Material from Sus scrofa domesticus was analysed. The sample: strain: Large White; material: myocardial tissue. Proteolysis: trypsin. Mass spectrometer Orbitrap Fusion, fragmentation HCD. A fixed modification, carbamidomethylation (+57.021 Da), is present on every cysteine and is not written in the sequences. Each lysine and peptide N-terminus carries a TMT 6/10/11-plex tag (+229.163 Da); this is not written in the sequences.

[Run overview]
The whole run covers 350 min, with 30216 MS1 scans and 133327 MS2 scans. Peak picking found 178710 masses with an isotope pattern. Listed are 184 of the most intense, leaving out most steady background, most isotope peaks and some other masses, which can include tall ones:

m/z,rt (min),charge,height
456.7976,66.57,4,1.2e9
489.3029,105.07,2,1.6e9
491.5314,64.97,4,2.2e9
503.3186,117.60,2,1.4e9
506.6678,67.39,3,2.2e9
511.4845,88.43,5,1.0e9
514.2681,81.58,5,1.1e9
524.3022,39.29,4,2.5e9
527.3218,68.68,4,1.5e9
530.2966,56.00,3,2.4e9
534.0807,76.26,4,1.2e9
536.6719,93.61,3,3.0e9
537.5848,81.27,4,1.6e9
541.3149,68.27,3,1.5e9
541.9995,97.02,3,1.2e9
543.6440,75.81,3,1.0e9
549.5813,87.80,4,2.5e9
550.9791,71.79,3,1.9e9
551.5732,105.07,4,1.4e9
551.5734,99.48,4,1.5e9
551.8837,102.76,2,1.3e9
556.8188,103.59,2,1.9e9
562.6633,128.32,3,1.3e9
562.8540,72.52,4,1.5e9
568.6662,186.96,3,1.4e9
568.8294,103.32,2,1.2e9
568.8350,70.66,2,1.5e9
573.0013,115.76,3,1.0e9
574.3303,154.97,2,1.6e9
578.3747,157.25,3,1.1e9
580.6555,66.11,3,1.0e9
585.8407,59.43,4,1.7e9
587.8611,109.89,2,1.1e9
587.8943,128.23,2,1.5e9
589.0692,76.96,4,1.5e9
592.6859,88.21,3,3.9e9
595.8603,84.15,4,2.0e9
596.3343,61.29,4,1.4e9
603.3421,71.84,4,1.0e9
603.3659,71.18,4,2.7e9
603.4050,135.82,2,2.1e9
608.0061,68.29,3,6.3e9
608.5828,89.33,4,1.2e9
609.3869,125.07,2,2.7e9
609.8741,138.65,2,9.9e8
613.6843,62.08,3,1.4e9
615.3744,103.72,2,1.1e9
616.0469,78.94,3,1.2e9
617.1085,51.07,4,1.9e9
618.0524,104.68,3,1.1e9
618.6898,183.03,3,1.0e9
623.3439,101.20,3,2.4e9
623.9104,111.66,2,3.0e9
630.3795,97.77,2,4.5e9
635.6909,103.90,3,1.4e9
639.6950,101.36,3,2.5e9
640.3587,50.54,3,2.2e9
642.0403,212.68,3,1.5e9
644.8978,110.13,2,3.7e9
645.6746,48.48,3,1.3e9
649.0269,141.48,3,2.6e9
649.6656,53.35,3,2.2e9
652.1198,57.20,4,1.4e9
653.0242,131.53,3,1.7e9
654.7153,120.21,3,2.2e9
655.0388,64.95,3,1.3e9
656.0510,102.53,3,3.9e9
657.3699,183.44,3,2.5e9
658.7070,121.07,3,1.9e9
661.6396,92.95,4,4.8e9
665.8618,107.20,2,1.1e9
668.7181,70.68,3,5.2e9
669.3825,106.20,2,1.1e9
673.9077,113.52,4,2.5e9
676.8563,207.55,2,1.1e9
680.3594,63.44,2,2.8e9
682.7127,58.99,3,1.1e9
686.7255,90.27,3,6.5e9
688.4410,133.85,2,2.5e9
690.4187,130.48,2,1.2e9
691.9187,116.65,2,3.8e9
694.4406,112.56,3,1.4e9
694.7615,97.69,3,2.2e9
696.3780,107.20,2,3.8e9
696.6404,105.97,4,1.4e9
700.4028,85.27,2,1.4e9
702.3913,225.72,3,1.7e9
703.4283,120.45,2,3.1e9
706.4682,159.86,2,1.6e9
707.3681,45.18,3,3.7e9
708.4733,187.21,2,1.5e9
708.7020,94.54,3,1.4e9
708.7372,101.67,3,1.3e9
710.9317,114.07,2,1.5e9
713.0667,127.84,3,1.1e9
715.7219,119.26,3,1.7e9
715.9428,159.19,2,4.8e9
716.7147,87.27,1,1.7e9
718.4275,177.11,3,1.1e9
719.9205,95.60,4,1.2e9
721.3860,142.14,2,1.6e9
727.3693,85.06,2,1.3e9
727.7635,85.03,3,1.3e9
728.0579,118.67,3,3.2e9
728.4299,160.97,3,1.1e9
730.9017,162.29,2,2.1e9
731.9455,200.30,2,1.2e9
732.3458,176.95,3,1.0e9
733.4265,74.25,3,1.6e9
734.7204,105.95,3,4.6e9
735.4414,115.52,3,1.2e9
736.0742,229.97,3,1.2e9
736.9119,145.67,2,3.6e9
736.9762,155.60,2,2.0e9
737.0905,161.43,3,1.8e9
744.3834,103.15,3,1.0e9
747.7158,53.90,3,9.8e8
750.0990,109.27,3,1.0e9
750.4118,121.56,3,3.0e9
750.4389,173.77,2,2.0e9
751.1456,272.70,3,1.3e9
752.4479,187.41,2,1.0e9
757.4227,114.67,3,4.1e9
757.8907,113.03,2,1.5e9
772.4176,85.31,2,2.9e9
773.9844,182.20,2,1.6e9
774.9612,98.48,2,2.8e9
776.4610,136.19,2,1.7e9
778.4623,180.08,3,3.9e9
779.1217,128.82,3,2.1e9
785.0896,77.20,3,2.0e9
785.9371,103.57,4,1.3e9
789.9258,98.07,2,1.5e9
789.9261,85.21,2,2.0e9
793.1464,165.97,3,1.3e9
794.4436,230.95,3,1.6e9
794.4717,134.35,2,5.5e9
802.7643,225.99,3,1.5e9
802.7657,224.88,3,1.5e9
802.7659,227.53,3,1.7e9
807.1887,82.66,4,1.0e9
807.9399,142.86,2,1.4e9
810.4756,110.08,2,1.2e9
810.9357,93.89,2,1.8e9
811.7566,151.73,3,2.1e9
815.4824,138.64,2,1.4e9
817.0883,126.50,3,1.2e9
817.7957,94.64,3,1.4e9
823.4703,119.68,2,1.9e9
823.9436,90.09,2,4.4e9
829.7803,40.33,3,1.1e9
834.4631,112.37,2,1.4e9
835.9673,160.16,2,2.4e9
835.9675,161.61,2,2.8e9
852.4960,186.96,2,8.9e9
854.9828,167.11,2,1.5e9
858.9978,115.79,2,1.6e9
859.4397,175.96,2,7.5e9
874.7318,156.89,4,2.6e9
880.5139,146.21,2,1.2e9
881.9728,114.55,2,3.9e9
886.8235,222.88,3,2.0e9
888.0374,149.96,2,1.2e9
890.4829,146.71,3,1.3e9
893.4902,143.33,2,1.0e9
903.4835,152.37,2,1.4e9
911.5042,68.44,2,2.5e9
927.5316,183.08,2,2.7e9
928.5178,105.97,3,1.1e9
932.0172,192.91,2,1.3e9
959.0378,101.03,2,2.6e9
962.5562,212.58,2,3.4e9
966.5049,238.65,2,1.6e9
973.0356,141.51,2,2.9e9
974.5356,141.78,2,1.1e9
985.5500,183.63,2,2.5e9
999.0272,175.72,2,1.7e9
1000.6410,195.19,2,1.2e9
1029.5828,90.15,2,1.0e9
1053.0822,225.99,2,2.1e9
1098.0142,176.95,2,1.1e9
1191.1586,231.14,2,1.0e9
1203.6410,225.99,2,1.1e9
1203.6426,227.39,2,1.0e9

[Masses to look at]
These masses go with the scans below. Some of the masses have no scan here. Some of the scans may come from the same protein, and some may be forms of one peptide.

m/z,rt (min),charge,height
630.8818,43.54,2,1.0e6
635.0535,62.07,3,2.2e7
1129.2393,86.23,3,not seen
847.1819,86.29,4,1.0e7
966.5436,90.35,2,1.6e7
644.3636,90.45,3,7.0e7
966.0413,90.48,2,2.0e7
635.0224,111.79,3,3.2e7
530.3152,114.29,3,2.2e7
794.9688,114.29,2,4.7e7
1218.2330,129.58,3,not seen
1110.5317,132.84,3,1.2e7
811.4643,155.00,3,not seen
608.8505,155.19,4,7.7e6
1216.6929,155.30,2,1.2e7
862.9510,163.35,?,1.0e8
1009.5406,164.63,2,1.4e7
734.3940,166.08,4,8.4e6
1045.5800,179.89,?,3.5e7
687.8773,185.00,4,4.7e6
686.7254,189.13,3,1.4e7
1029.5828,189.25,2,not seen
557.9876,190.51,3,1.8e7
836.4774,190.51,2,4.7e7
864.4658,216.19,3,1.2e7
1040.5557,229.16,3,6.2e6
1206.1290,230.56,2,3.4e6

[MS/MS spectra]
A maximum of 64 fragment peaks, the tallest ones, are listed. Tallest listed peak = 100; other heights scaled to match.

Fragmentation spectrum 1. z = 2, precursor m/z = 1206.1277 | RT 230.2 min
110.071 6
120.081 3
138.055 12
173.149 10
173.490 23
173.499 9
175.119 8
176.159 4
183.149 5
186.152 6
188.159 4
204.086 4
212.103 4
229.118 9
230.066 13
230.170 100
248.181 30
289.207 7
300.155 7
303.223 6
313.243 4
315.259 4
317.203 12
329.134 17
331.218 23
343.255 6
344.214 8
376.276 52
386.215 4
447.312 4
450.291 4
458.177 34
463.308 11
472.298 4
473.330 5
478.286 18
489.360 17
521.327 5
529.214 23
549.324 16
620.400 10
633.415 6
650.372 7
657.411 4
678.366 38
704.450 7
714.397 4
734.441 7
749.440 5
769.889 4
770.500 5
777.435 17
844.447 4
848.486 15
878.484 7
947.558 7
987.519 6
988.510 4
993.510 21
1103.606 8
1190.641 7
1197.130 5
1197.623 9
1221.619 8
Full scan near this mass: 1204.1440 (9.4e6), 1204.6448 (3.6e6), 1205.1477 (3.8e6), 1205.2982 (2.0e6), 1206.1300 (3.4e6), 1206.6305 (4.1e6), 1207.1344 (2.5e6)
Marked peaks: 376.276 y1 +K | 489.360 y2 +L | 620.400 y3 +M | 734.441 y4 +N | 848.486 y5 +N | 947.558 y6 +V | 1190.641 y8 +NE | 331.218 b1 +T | 478.286 b2 +F | 549.324 b3 +A | 678.366 b4 +E | 777.435 b5 +V | 878.484 b6 +T | 993.510 b7 +D | 1221.619 b9 +LD | 303.223 a1 | 450.291 a2 | 521.327 a3 | 650.372 a4 | 749.440 a5 | 1197.130 parent-H2O²⁺ | 1197.623 parent-NH3²⁺ | 300.155 internal AEV | 120.081 imm(F) | 230.170 intact tag
Suggested sequence: TFAEVTDLDNEVNNMLK
Est. probability: 0.99

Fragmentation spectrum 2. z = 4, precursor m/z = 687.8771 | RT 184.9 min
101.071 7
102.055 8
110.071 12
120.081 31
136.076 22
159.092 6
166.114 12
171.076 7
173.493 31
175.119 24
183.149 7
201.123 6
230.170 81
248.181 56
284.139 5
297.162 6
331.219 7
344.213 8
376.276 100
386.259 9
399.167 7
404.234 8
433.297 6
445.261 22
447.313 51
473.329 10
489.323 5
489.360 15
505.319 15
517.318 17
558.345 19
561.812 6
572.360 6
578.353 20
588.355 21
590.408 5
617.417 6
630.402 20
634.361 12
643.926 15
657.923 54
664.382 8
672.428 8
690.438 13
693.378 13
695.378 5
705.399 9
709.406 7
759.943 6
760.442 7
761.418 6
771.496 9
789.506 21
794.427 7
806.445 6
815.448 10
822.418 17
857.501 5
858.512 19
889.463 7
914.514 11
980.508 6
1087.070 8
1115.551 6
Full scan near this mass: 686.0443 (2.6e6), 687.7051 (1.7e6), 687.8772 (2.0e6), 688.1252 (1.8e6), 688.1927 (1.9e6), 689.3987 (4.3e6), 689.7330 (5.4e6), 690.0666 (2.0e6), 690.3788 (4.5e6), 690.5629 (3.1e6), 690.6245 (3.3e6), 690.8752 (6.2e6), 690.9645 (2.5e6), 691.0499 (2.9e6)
Marked peaks: 175.119 y1 +R | 331.219 y2 +R | 166.114 y2²⁺ | 297.162 y4²⁺ +FD | 344.213 b1 +N | 445.261 b2 +T | 558.345 b3 +L | 815.448 b5 +QE | 1115.551 b8 +AND | 695.378 y9-NH3²⁺ | 1087.070 y16-NH3²⁺ | 101.071 imm(Q) | 102.055 imm(E) | 120.081 imm(F) | 230.170 intact tag
Suggested sequence: NTLQEANDILNNLKDFDRR with an M+1 precursor
Est. probability: 0.99

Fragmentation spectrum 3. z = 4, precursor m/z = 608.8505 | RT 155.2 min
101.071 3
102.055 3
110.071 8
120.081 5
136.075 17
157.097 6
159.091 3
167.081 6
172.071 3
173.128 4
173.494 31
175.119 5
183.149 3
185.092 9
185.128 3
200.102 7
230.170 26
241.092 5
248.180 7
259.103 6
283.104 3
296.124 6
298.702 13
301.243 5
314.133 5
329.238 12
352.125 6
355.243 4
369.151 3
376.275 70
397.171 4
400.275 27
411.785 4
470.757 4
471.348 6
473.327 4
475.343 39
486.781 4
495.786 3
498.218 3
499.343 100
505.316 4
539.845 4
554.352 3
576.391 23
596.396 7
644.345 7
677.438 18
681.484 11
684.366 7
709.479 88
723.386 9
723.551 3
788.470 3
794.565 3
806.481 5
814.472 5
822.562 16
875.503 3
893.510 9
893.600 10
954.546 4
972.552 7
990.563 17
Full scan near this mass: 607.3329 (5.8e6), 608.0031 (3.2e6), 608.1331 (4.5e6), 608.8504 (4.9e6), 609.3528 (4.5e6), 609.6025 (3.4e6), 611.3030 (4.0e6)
Marked peaks: 376.275 y1 +K | 475.343 y2 +V | 576.391 y3 +T | 677.438 y4 +T | 806.481 y5 +E | 893.510 y6 +S | 990.563 y7 +P | 495.786 y7²⁺ | 329.238 b1 +V | 400.275 b2 +A | 499.343 b3 +V | 596.396 b4 +P | 709.479 b5 +L | 822.562 b6 +I | 893.600 b7 +A | 788.470 y5-H2O | 875.503 y6-H2O | 972.552 y7-H2O | 486.781 y7-H2O²⁺ | 301.243 a1 | 471.348 a3 | 681.484 a5 | 794.565 a6 | 157.097 internal PS-CO | 167.081 internal PS-H2O | 172.071 internal GN | 185.092 internal PS | 185.128 internal IA | 200.102 internal AQ | 241.092 internal GNS-H2O | 259.103 internal GNS | 296.124 internal PSE-H2O | 314.133 internal PSE | 101.071 imm(Q) | 102.055 imm(E) | 136.075 imm(Y) | 230.170 intact tag
Suggested sequence: VAVPLIAQGNSYPSETTVK
Est. probability: 0.99

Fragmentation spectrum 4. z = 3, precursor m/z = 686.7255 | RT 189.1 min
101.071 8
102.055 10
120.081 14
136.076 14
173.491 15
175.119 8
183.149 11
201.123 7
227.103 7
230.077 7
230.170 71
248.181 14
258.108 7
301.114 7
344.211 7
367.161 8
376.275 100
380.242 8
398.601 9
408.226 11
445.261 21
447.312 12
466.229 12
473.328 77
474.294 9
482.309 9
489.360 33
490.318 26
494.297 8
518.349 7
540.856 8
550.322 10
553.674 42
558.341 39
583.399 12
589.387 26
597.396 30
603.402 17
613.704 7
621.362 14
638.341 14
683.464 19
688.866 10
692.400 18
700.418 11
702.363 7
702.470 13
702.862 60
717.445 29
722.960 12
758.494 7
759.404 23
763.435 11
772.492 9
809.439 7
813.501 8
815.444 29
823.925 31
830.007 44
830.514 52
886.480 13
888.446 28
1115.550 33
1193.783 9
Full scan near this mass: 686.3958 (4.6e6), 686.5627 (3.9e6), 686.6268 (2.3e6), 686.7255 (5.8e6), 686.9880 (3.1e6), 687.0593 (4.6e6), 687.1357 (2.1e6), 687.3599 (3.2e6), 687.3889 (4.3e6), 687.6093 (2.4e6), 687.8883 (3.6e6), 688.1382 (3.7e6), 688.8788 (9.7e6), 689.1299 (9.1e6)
Marked peaks: 376.275 y1 +K | 489.360 y2 +L | 603.402 y3 +N | 717.445 y4 +N | 344.211 b1 +N | 445.261 b2 +T | 558.341 b3 +L | 815.444 b5 +QE | 886.480 b6 +A | 1115.550 b8 +ND | 700.418 y4-NH3 | 813.501 y5-NH3 | 301.114 internal AND | 101.071 imm(Q) | 102.055 imm(E) | 230.170 intact tag
Suggested sequence: NTLQEANDILNNLK
Est. probability: 0.99

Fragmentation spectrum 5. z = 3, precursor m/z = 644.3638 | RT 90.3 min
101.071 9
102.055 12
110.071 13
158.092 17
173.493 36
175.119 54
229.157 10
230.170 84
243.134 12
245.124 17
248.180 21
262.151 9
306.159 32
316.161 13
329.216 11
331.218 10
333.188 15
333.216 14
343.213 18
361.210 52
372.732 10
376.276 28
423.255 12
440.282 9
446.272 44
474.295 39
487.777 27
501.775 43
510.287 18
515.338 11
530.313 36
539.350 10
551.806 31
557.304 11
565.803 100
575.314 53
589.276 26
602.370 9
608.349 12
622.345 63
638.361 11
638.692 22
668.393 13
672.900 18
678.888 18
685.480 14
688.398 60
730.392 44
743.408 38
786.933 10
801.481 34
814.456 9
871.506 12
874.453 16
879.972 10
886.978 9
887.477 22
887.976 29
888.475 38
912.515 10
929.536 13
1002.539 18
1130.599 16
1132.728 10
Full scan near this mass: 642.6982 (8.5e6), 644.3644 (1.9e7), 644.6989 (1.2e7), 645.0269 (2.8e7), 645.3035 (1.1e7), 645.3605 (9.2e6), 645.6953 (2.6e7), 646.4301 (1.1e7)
Marked peaks: 175.119 y1 +R | 262.151 y2 +S | 333.188 y3 +A | 446.272 y4 +I | 575.314 y5 +E | 688.398 y6 +I | 801.481 y7 +L | 929.536 y8 +Q | 229.157 b2²⁺ +AR | 343.213 b4²⁺ +VE | 1002.539 b7 +STE | 501.775 b7²⁺ | 1130.599 b8 +Q | 565.803 b8²⁺ | 622.345 b9²⁺ +L | 678.888 b10²⁺ +I | 743.408 b11²⁺ +E | 158.092 y1-NH3 | 245.124 y2-NH3 | 316.161 y3-NH3 | 557.304 y5-H2O | 912.515 y8-NH3 | 440.282 b2-NH3 | 539.350 b3-NH3 | 668.393 b4-NH3 | 638.361 parent-H2O³⁺ | 638.692 parent-NH3³⁺ | 243.134 internal IE | 101.071 imm(Q) | 102.055 imm(E) | 230.170 intact tag
Suggested sequence: ARVESTEQLIEIASR
Est. probability: 0.99

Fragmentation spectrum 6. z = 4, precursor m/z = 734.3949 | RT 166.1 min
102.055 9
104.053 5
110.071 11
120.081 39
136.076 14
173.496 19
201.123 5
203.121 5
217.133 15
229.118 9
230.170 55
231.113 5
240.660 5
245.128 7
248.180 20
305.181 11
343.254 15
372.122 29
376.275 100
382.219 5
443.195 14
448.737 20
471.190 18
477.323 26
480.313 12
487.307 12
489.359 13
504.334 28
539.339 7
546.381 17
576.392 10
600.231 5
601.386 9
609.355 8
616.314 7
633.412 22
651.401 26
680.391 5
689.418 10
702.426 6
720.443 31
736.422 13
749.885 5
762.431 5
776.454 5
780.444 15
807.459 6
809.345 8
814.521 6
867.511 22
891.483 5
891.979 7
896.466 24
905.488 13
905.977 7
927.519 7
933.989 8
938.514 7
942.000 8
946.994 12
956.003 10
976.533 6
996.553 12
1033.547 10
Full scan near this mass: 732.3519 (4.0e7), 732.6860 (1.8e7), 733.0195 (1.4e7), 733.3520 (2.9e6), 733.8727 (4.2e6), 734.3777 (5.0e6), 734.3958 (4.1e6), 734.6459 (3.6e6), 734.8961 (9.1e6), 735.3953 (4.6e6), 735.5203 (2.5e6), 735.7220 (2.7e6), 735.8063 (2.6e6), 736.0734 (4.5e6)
Marked peaks: 376.275 y1 +K | 504.334 y2 +Q | 651.401 y3 +F | 780.444 y4 +E | 927.519 y5 +F | 938.514 y13²⁺ | 343.254 b1 +L | 480.313 b2 +H | 240.660 b2²⁺ | 609.355 b3 +E | 305.181 b3²⁺ | 680.391 b4 +A | 896.466 b6 +TD | 448.737 b6²⁺ | 749.885 b10²⁺ | 956.003 b14²⁺ | 487.307 y2-NH3 | 762.431 y4-H2O | 382.219 b5-H2O²⁺ | 946.994 b14-H2O²⁺ | 217.133 internal PF-CO | 245.128 internal PF | 102.055 imm(E) | 110.071 imm(H) | 120.081 imm(F) | 136.076 imm(Y) | 230.170 intact tag
Suggested sequence: LHEATDYPWRPTLTPFEFQK
Est. probability: 0.99

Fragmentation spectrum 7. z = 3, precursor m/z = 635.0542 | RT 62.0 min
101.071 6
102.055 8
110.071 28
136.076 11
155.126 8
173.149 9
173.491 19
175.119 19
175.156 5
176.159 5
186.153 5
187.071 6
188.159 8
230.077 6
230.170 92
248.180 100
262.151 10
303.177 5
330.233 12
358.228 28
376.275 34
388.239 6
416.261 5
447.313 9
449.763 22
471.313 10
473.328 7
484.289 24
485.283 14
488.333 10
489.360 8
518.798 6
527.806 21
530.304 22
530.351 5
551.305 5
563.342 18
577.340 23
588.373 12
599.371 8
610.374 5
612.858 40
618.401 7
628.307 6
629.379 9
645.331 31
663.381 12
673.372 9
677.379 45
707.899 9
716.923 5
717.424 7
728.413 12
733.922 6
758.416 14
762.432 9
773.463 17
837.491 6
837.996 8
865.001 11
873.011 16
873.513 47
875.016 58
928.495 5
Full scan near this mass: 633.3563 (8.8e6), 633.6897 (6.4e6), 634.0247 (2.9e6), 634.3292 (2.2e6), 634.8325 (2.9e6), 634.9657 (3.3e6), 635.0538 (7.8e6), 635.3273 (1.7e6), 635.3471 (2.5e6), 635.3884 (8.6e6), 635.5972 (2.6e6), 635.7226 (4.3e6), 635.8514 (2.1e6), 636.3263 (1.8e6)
Marked peaks: 376.275 y1 +K | 489.360 y2 +L | 618.401 y3 +E | 488.333 y4²⁺ +K | 588.373 y6²⁺ +AE | 716.923 y8²⁺ +QE | 773.463 y9²⁺ +L | 358.228 b1 +Q | 471.313 b2 +L | 599.371 b3 +Q | 728.413 b4 +E | 928.495 b6 +AE | 707.899 b8²⁺ +KE | 330.233 a1 | 629.379 parent-NH3³⁺ | 101.071 imm(Q) | 102.055 imm(E) | 230.170 intact tag | 717.424 y8²⁺+i
Suggested sequence: QLQEAEKELK
Est. probability: 0.99

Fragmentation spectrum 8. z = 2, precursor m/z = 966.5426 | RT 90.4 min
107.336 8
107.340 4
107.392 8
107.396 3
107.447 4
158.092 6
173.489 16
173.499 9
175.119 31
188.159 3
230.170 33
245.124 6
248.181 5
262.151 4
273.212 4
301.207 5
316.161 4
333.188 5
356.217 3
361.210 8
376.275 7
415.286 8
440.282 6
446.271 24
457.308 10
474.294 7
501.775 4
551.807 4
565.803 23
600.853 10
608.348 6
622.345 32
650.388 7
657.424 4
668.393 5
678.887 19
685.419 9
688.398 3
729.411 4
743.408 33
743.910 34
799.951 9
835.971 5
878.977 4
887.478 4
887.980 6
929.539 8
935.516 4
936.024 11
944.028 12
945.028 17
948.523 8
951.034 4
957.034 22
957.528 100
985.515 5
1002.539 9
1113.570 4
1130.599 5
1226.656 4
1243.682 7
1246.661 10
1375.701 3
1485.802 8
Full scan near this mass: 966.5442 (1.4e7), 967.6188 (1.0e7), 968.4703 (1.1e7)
Marked peaks: 175.119 y1 +R | 262.151 y2 +S | 333.188 y3 +A | 446.271 y4 +I | 688.398 y6 +IE | 929.539 y8 +QL | 1246.661 y11 +STE | 1375.701 y12 +E | 301.207 b1 +A | 457.308 b2 +R | 685.419 b4 +VE | 1002.539 b7 +STE | 501.775 b7²⁺ | 1130.599 b8 +Q | 565.803 b8²⁺ | 1243.682 b9 +L | 622.345 b9²⁺ | 678.887 b10²⁺ +I | 1485.802 b11 +E | 743.408 b11²⁺ | 799.951 b12²⁺ +I | 878.977 b14²⁺ +AS | 158.092 y1-NH3 | 245.124 y2-NH3 | 316.161 y3-NH3 | 440.282 b2-NH3 | 668.393 b4-NH3 | 985.515 b7-NH3 | 1113.570 b8-NH3 | 1226.656 b9-NH3 | 273.212 a1 | 657.424 a4 | 957.034 parent-H2O²⁺ | 957.528 parent-NH3²⁺ | 356.217 internal LIE | 230.170 intact tag | 743.910 b11²⁺+i
Suggested sequence: ARVESTEQLIEIASR with an M+1 precursor
Est. probability: 0.99

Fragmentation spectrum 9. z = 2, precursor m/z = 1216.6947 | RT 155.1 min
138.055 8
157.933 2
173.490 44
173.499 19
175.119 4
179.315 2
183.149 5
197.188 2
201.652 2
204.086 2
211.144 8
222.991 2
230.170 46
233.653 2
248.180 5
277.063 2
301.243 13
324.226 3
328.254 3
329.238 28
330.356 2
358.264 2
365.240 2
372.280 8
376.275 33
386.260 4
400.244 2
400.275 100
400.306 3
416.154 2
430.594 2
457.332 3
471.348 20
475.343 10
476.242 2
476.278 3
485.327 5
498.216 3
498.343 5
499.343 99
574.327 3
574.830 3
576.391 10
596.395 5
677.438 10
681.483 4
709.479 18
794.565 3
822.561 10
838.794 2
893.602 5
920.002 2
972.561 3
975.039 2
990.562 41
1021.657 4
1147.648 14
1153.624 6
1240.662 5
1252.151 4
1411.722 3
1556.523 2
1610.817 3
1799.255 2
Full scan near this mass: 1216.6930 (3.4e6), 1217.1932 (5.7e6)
The same neutral mass as scan 3, at another charge and at about the same time. The peaks in common include scan 3's b5, b6, b7, y1, y2, y3, y4 and y7.
Marked peaks: 376.275 y1 +K | 475.343 y2 +V | 576.391 y3 +T | 677.438 y4 +T | 990.562 y7 +PSE | 1153.624 y8 +Y | 1240.662 y9 +S | 1411.722 y11 +GN | 1610.817 y13 +AQ | 329.238 b1 +V | 400.275 b2 +A | 499.343 b3 +V | 596.395 b4 +P | 709.479 b5 +L | 822.561 b6 +I | 893.602 b7 +A | 1021.657 b8 +Q | 358.264 y1-H2O | 457.332 y2-H2O | 972.561 y7-H2O | 301.243 a1 | 372.280 a2 | 471.348 a3 | 681.483 a5 | 794.565 a6 | 183.149 internal PL-CO | 211.144 internal PL | 324.226 internal PLI | 230.170 intact tag
Suggested sequence: VAVPLIAQGNSYPSETTVK
Est. probability: 0.99

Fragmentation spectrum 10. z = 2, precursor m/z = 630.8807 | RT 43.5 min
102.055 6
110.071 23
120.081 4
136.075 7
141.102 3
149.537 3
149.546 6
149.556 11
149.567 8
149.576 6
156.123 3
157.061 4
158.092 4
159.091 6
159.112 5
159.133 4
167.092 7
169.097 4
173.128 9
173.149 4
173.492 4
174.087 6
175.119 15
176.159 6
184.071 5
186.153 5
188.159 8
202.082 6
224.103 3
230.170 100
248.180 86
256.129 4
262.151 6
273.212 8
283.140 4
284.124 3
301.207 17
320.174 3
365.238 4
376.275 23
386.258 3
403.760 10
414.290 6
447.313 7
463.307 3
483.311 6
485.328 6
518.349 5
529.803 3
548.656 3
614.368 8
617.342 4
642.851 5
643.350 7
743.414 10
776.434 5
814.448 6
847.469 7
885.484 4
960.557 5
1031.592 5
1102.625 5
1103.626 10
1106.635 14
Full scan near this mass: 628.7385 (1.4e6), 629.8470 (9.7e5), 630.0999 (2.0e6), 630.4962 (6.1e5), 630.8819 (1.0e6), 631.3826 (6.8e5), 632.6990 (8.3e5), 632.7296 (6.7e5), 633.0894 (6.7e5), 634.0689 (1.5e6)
Marked peaks: 376.275 y1 +K | 447.313 y2 +A | 518.349 y3 +A | 776.434 y5 +EE | 847.469 y6 +A | 960.557 y7 +L | 301.207 b1 +A | 414.290 b2 +L | 485.328 b3 +A | 614.368 b4 +E | 743.414 b5 +E | 814.448 b6 +A | 885.484 b7 +A | 273.212 a1 | 102.055 imm(E) | 230.170 intact tag
Suggested sequence: ALAEEAAK
Est. probability: 0.99

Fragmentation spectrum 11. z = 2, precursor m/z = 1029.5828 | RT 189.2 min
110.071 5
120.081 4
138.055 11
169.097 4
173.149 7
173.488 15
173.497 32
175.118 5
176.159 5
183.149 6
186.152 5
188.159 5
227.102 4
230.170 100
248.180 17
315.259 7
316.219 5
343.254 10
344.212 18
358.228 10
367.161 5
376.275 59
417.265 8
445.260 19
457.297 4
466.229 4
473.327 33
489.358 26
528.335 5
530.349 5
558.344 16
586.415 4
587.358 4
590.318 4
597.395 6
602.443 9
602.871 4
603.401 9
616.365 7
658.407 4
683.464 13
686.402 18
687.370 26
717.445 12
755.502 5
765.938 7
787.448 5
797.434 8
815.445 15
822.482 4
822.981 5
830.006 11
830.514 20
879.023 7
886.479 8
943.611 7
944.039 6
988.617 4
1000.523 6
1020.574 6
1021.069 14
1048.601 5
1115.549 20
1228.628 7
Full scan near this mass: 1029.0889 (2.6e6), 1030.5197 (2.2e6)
The same neutral mass as scan 4, at another charge and at about the same time. Shared peaks include that scan's b3, b5, b6, b8, y1, y2, y3 and y4.
Marked peaks: 376.275 y1 +K | 489.358 y2 +L | 603.401 y3 +N | 717.445 y4 +N | 943.611 y6 +IL | 344.212 b1 +N | 445.260 b2 +T | 558.344 b3 +L | 686.402 b4 +Q | 815.445 b5 +E | 886.479 b6 +A | 1000.523 b7 +N | 1115.549 b8 +D | 1228.628 b9 +I | 797.434 b5-H2O | 316.219 a1 | 417.265 a2 | 530.349 a3 | 658.407 a4 | 787.448 a5 | 1020.574 parent-H2O²⁺ | 1021.069 parent-NH3²⁺ | 230.170 intact tag
Suggested sequence: NTLQEANDILNNLK
Est. probability: 0.99

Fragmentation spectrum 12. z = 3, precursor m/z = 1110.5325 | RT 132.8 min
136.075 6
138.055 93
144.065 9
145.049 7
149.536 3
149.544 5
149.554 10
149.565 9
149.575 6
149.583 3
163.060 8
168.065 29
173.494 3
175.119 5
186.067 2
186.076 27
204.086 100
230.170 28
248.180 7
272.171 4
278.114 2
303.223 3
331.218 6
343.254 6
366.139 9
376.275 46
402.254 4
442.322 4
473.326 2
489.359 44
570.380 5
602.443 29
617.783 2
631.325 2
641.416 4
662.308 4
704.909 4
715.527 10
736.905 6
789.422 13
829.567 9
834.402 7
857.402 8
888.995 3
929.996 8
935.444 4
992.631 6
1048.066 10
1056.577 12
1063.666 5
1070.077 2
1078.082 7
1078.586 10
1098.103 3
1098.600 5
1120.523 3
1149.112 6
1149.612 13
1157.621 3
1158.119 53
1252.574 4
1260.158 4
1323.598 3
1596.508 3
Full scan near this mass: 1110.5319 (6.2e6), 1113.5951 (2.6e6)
Marked peaks: 376.275 y1 +K | 489.359 y2 +L | 602.443 y3 +L | 715.527 y4 +L | 829.567 y5 +N | 992.631 y6 +Y | 1063.666 y7 +A | 331.218 b1 +T | 402.254 b2 +A | 631.325 b4 +ND | 1120.523 b9 | 303.223 a1 | 138.055 ox HexNAc fragment | 144.065 ox HexNAc fragment | 168.065 ox HexNAc-2H2O | 186.076 ox HexNAc-H2O | 204.086 ox HexNAc | 366.139 ox HexHexNAc | 1056.577 Y0²⁺ | 1158.119 Y1²⁺ | 278.114 internal YN | 136.075 imm(Y) | 230.170 intact tag
Suggested sequence: TAN[Glycan:HexNAc2Hex5]DTSTEAYNLLLK with an M+1 precursor
Est. probability: 0.90

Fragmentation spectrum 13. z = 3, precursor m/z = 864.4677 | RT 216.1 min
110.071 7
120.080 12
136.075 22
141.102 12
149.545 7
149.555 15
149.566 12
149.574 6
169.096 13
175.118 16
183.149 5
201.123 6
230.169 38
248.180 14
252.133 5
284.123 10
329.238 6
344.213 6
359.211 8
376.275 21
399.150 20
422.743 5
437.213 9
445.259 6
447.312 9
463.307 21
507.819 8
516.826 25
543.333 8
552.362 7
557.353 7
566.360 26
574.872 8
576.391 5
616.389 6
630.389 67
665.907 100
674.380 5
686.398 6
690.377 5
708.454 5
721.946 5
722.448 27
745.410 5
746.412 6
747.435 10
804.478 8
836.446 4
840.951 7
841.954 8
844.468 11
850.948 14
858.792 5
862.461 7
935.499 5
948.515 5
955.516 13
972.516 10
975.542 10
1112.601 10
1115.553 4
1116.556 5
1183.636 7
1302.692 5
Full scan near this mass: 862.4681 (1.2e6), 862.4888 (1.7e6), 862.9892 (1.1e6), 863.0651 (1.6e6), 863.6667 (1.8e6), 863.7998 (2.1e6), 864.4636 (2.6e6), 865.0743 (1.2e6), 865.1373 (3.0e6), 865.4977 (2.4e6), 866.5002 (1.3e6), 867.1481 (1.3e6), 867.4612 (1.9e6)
Against scan 4, this peptide measures about 533.23 Da heavier. Shared peaks include that scan's b1, b2 and b8.
Marked peaks: 175.118 y1 +R | 437.213 y3 +FD | 344.213 b1 +N | 445.259 b2 +T | 686.398 b4 +LQ | 1115.553 b8 | 858.792 parent-NH3³⁺ | 120.080 imm(F) | 230.169 intact tag | 1116.556 b8+i
Suggested sequence: NTLQEANDILNNLKDFDR
Est. probability: 0.90

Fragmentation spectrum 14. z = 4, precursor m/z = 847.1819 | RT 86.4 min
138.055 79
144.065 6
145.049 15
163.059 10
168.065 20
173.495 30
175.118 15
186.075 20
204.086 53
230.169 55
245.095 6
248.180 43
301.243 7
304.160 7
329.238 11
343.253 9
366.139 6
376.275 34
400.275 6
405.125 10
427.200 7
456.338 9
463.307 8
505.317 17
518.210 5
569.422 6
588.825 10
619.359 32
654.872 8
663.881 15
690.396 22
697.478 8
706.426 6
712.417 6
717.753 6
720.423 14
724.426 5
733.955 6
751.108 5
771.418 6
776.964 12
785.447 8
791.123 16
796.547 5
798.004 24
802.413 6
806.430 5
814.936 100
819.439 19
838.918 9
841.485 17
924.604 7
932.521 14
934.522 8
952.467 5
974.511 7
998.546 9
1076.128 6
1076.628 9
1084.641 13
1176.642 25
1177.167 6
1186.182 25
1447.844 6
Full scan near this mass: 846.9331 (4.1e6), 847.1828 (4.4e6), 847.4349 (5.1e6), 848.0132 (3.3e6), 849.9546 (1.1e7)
Marked peaks: 376.275 y1 +K | 505.317 y2 +E | 619.359 y3 +N | 690.396 y4 +A | 819.439 y5 +E | 932.521 y6 +I | 802.413 y5-NH3 | 138.055 ox HexNAc fragment | 144.065 ox HexNAc fragment | 168.065 ox HexNAc-2H2O | 186.075 ox HexNAc-H2O | 204.086 ox HexNAc | 366.139 ox HexHexNAc | 791.123 Y1³⁺ | 1084.641 Y0²⁺ | 1186.182 Y1²⁺ | 230.169 intact tag
Suggested sequence: RIPAIN[Glycan:HexNAc2Hex5]QTIIEANEK with an M+1 precursor
Est. probability: 0.90

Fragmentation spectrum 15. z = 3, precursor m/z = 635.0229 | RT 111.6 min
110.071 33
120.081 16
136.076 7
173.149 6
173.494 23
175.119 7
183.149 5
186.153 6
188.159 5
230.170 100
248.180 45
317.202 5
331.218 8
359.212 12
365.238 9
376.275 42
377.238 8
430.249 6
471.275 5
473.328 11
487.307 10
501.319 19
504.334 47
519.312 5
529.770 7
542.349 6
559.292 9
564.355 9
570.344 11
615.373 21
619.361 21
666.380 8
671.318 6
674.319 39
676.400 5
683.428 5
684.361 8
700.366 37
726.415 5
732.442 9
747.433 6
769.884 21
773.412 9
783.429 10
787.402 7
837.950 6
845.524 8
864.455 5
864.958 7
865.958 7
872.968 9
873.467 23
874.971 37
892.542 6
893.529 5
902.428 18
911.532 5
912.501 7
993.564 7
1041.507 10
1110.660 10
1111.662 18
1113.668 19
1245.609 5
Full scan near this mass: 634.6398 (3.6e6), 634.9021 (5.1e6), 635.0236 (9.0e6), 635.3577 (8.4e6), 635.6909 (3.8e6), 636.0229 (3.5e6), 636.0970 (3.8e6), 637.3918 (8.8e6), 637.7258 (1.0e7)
Marked peaks: 376.275 y1 +K | 504.334 y2 +Q | 619.361 y3 +D | 732.442 y4 +I | 845.524 y5 +L | 501.319 y6²⁺ +R | 615.373 y8²⁺ +LD | 359.212 b1 +E | 430.249 b2 +A | 559.292 b3 +E | 674.319 b4 +D | 787.402 b5 +L | 902.428 b6 +D | 529.770 b7²⁺ +R | 700.366 b10²⁺ +LID | 487.307 y2-NH3 | 1041.507 b7-NH3 | 331.218 a1 | 230.170 intact tag
Suggested sequence: EAEDLDRLIDQK
Est. probability: 0.99
Another precursor seems to contribute: SPGVIDNPLVMHQLR (3+), giving 175.119 y1 | 471.275 b3 | 570.344 b4 | 683.428 b5 | 684.361 y5 | 783.429 y6 | 912.501 b7 | 993.564 y8

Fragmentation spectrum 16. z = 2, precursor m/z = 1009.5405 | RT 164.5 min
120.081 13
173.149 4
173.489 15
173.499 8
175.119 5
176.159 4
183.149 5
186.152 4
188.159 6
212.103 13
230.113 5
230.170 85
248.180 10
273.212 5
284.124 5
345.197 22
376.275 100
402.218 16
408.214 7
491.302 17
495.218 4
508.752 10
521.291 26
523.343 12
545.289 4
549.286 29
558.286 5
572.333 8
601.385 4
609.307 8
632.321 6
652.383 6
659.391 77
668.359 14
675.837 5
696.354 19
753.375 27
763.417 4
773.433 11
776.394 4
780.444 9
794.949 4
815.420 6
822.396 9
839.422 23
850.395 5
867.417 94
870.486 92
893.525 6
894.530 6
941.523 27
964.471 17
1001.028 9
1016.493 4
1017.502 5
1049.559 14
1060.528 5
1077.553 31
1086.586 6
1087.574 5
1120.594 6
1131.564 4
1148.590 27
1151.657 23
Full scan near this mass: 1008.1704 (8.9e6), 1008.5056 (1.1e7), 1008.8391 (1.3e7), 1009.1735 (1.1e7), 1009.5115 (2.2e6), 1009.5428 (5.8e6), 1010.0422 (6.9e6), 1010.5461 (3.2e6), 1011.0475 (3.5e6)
Marked peaks: 376.275 y1 +K | 491.302 y2 +D | 659.391 y4 +PA | 773.433 y5 +N | 870.486 y6 +P | 941.523 y7 +A | 1151.657 y9 +PL | 345.197 b1 +D | 402.218 b2 +G | 549.286 b3 +F | 696.354 b4 +F | 753.375 b5 +G | 867.417 b6 +N | 964.471 b7 +P | 1077.553 b8 +L | 1148.590 b9 +A | 850.395 b6-NH3 | 1060.528 b8-NH3 | 1131.564 b9-NH3 | 521.291 a3 | 668.359 a4 | 839.422 a6 | 1049.559 a8 | 1120.594 a9 | 1001.028 parent-NH3²⁺ | 212.103 internal NP | 284.124 internal PAD | 495.218 internal PNPAD | 120.081 imm(F) | 230.170 intact tag
Suggested sequence: DGFFGNPLAPNPADK
Est. probability: 0.99

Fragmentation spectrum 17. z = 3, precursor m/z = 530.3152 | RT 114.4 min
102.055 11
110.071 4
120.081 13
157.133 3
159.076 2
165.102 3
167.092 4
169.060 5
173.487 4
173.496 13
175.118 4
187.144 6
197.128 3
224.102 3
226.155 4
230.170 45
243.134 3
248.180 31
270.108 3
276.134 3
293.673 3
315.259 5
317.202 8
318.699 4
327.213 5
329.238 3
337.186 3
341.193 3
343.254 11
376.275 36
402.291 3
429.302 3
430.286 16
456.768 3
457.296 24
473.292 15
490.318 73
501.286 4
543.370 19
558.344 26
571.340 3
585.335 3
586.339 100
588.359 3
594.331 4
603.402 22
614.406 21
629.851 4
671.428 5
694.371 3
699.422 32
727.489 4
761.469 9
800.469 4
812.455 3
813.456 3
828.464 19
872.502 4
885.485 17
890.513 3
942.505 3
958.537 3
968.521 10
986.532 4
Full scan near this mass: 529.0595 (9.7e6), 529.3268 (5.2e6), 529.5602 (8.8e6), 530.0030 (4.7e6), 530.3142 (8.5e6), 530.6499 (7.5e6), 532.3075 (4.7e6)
Marked peaks: 376.275 y1 +K | 490.318 y2 +N | 603.402 y3 +L | 761.469 y5 +GT | 890.513 y6 +E | 343.254 b1 +L | 457.296 b2 +N | 586.339 b3 +E | 699.422 b4 +I | 828.464 b5 +E | 885.485 b6 +G | 986.532 b7 +T | 473.292 y2-NH3 | 872.502 y6-H2O | 968.521 b7-H2O | 315.259 a1 | 429.302 a2 | 558.344 a3 | 671.428 a4 | 800.469 a5 | 958.537 a7 | 159.076 internal GT | 243.134 internal EI | 102.055 imm(E) | 230.170 intact tag
Suggested sequence: LNEIEGTLNK
Est. probability: 0.99

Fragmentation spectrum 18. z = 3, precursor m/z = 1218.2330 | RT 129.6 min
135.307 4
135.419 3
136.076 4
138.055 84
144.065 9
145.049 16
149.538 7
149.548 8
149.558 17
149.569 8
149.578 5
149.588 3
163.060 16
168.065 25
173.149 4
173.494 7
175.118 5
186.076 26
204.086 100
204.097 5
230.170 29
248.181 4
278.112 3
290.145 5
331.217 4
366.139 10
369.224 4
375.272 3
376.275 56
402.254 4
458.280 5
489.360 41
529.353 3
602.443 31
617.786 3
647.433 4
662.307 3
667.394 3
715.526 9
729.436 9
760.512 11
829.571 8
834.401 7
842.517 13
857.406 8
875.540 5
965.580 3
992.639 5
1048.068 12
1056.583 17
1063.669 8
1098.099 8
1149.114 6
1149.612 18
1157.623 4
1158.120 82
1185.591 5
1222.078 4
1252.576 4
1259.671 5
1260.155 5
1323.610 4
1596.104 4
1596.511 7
Marked peaks: 376.275 y1 +K | 489.360 y2 +L | 602.443 y3 +L | 715.526 y4 +L | 829.571 y5 +N | 992.639 y6 +Y | 1063.669 y7 +A | 331.217 b1 +T | 402.254 b2 +A | 138.055 ox HexNAc fragment | 144.065 ox HexNAc fragment | 168.065 ox HexNAc-2H2O | 186.076 ox HexNAc-H2O | 204.086 ox HexNAc | 366.139 ox HexHexNAc | 1056.583 Y0²⁺ | 1158.120 Y1²⁺ | 1259.671 Y2²⁺ | 278.112 internal YN | 136.076 imm(Y) | 230.170 intact tag
Suggested sequence: TAN[Glycan:HexNAc2Hex7]DTSTEAYNLLLK
Est. probability: 0.90

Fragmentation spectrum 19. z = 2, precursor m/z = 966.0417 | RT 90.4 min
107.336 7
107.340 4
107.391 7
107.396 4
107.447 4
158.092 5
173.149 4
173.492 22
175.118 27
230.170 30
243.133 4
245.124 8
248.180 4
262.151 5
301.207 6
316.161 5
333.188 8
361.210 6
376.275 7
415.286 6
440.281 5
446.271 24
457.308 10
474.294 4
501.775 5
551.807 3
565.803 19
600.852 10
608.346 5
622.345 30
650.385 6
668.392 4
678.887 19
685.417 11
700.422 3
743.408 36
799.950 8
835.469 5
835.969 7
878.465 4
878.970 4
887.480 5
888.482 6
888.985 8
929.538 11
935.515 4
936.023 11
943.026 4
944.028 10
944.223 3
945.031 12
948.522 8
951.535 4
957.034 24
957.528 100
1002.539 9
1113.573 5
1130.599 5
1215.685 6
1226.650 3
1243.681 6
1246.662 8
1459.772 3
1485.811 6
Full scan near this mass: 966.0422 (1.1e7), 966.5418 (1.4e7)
Same neutral mass as scan 5, in a different charge state and at about the same time. The peaks in common include scan 5's b9²⁺, b10²⁺, b11²⁺, y1, y2, y3, y4 and y8.
Marked peaks: 175.118 y1 +R | 262.151 y2 +S | 333.188 y3 +A | 446.271 y4 +I | 929.538 y8 | 1246.662 y11 +STE | 301.207 b1 +A | 457.308 b2 +R | 685.417 b4 +VE | 1002.539 b7 +STE | 501.775 b7²⁺ | 1130.599 b8 +Q | 565.803 b8²⁺ | 1243.681 b9 +L | 622.345 b9²⁺ | 678.887 b10²⁺ +I | 1485.811 b11 +E | 743.408 b11²⁺ | 799.950 b12²⁺ +I | 835.469 b13²⁺ +A | 158.092 y1-NH3 | 245.124 y2-NH3 | 316.161 y3-NH3 | 440.281 b2-NH3 | 668.392 b4-NH3 | 1113.573 b8-NH3 | 1226.650 b9-NH3 | 1215.685 a9 | 957.034 parent-H2O²⁺ | 957.528 parent-NH3²⁺ | 243.133 internal IE | 230.170 intact tag | 835.969 b13²⁺+i
Suggested sequence: ARVESTEQLIEIASR
Est. probability: 0.99

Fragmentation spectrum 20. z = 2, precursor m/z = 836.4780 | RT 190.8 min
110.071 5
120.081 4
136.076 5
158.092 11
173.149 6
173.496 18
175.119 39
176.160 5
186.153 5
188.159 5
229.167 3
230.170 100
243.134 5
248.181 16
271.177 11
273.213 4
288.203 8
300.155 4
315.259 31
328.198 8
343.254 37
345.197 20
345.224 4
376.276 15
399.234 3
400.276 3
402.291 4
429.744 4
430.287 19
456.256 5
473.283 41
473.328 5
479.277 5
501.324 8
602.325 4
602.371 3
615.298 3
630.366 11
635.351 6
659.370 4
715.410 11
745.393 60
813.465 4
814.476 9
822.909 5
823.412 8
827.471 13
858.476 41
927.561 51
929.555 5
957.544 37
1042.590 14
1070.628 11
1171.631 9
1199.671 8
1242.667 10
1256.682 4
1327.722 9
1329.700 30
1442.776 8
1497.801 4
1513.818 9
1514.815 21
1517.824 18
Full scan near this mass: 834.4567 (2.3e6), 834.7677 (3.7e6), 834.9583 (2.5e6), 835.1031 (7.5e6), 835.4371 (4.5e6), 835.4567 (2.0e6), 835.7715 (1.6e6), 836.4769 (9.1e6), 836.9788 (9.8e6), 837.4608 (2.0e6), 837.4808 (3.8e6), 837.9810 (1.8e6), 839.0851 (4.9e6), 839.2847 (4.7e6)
Marked peaks: 175.119 y1 +R | 288.203 y2 +L | 345.224 y3 +G | 473.283 y5 +GA | 602.325 y6 +E | 715.410 y7 +L | 814.476 y8 +V | 927.561 y9 +L | 1042.590 y10 +D | 1171.631 y11 +E | 1242.667 y12 +A | 1329.700 y13 +S | 343.254 b1 +L | 430.287 b2 +S | 501.324 b3 +A | 630.366 b4 +E | 745.393 b5 +D | 858.476 b6 +L | 957.544 b7 +V | 1070.628 b8 +L | 1199.671 b9 +E | 1256.682 b10 +G | 1327.722 b11 +A | 158.092 y1-NH3 | 271.177 y2-NH3 | 328.198 y3-NH3 | 399.234 y4-NH3 | 456.256 y5-NH3 | 315.259 a1 | 402.291 a2 | 473.328 a3 | 602.371 a4 | 929.555 a7 | 827.471 parent-H2O²⁺ | 243.134 internal LE | 300.155 internal LEG | 230.170 intact tag
Suggested sequence: LSAEDLVLEGAGLR
Est. probability: 0.99

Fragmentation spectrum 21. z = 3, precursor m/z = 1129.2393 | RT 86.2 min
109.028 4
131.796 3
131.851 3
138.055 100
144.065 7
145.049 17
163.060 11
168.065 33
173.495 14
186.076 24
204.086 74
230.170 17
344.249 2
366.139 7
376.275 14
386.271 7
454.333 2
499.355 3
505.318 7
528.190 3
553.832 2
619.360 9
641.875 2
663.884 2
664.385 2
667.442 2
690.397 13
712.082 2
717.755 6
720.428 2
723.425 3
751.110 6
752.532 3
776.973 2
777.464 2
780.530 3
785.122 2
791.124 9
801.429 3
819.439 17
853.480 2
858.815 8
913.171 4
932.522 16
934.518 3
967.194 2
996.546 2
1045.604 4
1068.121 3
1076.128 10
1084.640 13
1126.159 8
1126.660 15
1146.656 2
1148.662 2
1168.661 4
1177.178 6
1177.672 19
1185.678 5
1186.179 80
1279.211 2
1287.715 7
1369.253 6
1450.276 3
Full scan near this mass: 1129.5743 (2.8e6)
Marked peaks: 376.275 y1 +K | 505.318 y2 +E | 619.360 y3 +N | 690.397 y4 +A | 819.439 y5 +E | 932.522 y6 +I | 1045.604 y7 +I | 1146.656 y8 +T | 386.271 b1 +R | 499.355 b2 +I | 667.442 b4 +PA | 780.530 b5 +I | 801.429 y5-H2O | 553.832 b8-NH3²⁺ | 752.532 a5 | 138.055 ox HexNAc fragment | 144.065 ox HexNAc fragment | 168.065 ox HexNAc-2H2O | 186.076 ox HexNAc-H2O | 204.086 ox HexNAc | 366.139 ox HexHexNAc | 528.190 ox Hex2HexNAc | 723.425 Y0³⁺ | 791.124 Y1³⁺ | 858.815 Y2³⁺ | 1084.640 Y0²⁺ | 1186.179 Y1²⁺ | 1287.715 Y2²⁺ | 230.170 intact tag
Suggested sequence: RIPAIN[Glycan:HexNAc2Hex5]QTIIEANEK with an M+1 precursor
Est. probability: 0.90

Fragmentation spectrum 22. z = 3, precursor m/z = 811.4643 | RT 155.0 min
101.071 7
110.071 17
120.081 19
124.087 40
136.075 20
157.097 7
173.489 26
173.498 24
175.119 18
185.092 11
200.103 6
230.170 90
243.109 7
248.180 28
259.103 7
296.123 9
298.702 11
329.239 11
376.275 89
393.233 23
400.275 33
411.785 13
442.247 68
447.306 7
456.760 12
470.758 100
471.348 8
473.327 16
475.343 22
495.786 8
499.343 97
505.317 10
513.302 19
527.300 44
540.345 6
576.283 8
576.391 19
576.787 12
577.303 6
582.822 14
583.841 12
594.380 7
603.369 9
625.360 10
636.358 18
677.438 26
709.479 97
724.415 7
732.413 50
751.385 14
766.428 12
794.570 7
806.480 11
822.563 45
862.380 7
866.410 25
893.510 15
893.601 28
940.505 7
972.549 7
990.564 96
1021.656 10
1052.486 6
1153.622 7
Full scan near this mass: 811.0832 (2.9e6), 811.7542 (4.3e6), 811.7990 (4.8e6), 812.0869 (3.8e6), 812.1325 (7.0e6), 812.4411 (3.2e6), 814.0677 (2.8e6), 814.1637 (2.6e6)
The same neutral mass as scan 3, in a different charge state and at about the same time. Recurring here: scan 3's y1, y2, y3, y4, y5, y6, y7 and y7²⁺.
Marked peaks: 376.275 y1 +K | 475.343 y2 +V | 576.391 y3 +T | 677.438 y4 +T | 806.480 y5 +E | 893.510 y6 +S | 990.564 y7 +P | 495.786 y7²⁺ | 1153.622 y8 +Y | 329.239 b1 +V | 400.275 b2 +A | 499.343 b3 +V | 709.479 b5 +PL | 822.563 b6 +I | 893.601 b7 +A | 1021.656 b8 +Q | 972.549 y7-H2O | 471.348 a3 | 794.570 a6 | 157.097 internal PS-CO | 185.092 internal PS | 200.103 internal AQ | 259.103 internal GNS | 101.071 imm(Q) | 136.075 imm(Y) | 230.170 intact tag
Suggested sequence: VAVPLIAQGNSYPSETTVK
Est. probability: 0.99

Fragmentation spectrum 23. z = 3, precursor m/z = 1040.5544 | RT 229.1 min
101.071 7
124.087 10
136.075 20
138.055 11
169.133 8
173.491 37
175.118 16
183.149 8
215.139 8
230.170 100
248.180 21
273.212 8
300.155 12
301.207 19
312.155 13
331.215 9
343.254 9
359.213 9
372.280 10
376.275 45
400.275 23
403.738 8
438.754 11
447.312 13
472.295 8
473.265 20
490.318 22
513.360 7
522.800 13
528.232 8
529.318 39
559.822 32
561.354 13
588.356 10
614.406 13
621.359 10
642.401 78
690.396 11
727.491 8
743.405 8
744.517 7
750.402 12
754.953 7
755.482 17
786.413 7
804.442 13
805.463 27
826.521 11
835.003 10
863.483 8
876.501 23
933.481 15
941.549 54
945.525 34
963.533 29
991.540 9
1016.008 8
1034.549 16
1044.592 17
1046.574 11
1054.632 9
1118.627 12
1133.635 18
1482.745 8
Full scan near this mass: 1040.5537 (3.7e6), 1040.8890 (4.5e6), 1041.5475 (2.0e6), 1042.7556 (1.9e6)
Marked peaks: 376.275 y1 +K | 490.318 y2 +N | 561.354 y3 +A | 690.396 y4 +E | 804.442 y5 +N | 933.481 y6 +E | 1046.574 y7 +L | 301.207 b1 +A | 400.275 b2 +V | 529.318 b3 +E | 642.401 b4 +I | 805.463 b5 +Y | 876.501 b6 +A | 963.533 b7 +S | 1133.635 b9 +VA | 945.525 b7-H2O | 1044.592 b8-H2O | 273.212 a1 | 372.280 a2 | 614.406 a4 | 1034.549 parent-H2O³⁺ | 215.139 internal LT | 312.155 internal PVD | 528.232 internal PVDSE | 101.071 imm(Q) | 136.075 imm(Y) | 230.170 intact tag
Suggested sequence: AVEIYASVAQLTPVDSEALENEANK
Est. probability: 0.99

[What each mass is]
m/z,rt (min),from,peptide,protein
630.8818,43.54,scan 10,ALAEEAAK,LAMC1
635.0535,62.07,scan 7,QLQEAEKELK,LAMC1
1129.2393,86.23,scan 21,RIPAIN[Glycan:HexNAc2Hex5]QTIIEANEK with an M+1 precursor,LAMC1
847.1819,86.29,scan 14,RIPAIN[Glycan:HexNAc2Hex5]QTIIEANEK with an M+1 precursor,LAMC1
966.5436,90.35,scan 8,ARVESTEQLIEIASR with an M+1 precursor,LAMC1
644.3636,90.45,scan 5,ARVESTEQLIEIASR,LAMC1
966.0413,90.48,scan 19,ARVESTEQLIEIASR,LAMC1
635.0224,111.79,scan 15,EAEDLDRLIDQK,LAMC1
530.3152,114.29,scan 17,LNEIEGTLNK,LAMC1
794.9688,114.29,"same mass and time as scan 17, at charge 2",LNEIEGTLNK,LAMC1
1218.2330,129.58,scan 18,TAN[Glycan:HexNAc2Hex7]DTSTEAYNLLLK,LAMC1
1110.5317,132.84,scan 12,TAN[Glycan:HexNAc2Hex5]DTSTEAYNLLLK with an M+1 precursor,LAMC1
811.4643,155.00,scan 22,VAVPLIAQGNSYPSETTVK,LAMC1
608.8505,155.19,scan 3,VAVPLIAQGNSYPSETTVK,LAMC1
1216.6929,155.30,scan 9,VAVPLIAQGNSYPSETTVK,LAMC1
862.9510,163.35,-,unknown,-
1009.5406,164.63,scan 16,DGFFGNPLAPNPADK,LAMC1
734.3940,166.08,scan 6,LHEATDYPWRPTLTPFEFQK,LAMC1
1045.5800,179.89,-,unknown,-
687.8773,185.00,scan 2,NTLQEANDILNNLKDFDRR with an M+1 precursor,LAMC1
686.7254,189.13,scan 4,NTLQEANDILNNLK,LAMC1
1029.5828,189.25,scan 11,NTLQEANDILNNLK,LAMC1
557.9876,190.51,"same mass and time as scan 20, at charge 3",LSAEDLVLEGAGLR,LAMC1
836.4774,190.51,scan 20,LSAEDLVLEGAGLR,LAMC1
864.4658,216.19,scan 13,NTLQEANDILNNLKDFDR,LAMC1
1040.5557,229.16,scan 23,AVEIYASVAQLTPVDSEALENEANK,LAMC1
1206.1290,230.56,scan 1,TFAEVTDLDNEVNNMLK,LAMC1

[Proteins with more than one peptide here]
- Scans 1, 2, 3, 4, 5, 6, 7, 8, 9, 10, 11, 12, 13, 14, 15, 16, 17, 18, 19, 20, 21, 22 and 23: 16 peptides of Laminin subunit gamma-1 (LAMC1, A0A8D0REQ7). These scans cover residues 589-621, 626-645, 865-879, 1135-1149, 1202-1216, 1263-1287, 1291-1302, 1346-1353, 1357-1375, 1389-1403, 1449-1475 and 1534-1543 of its 1608 residues.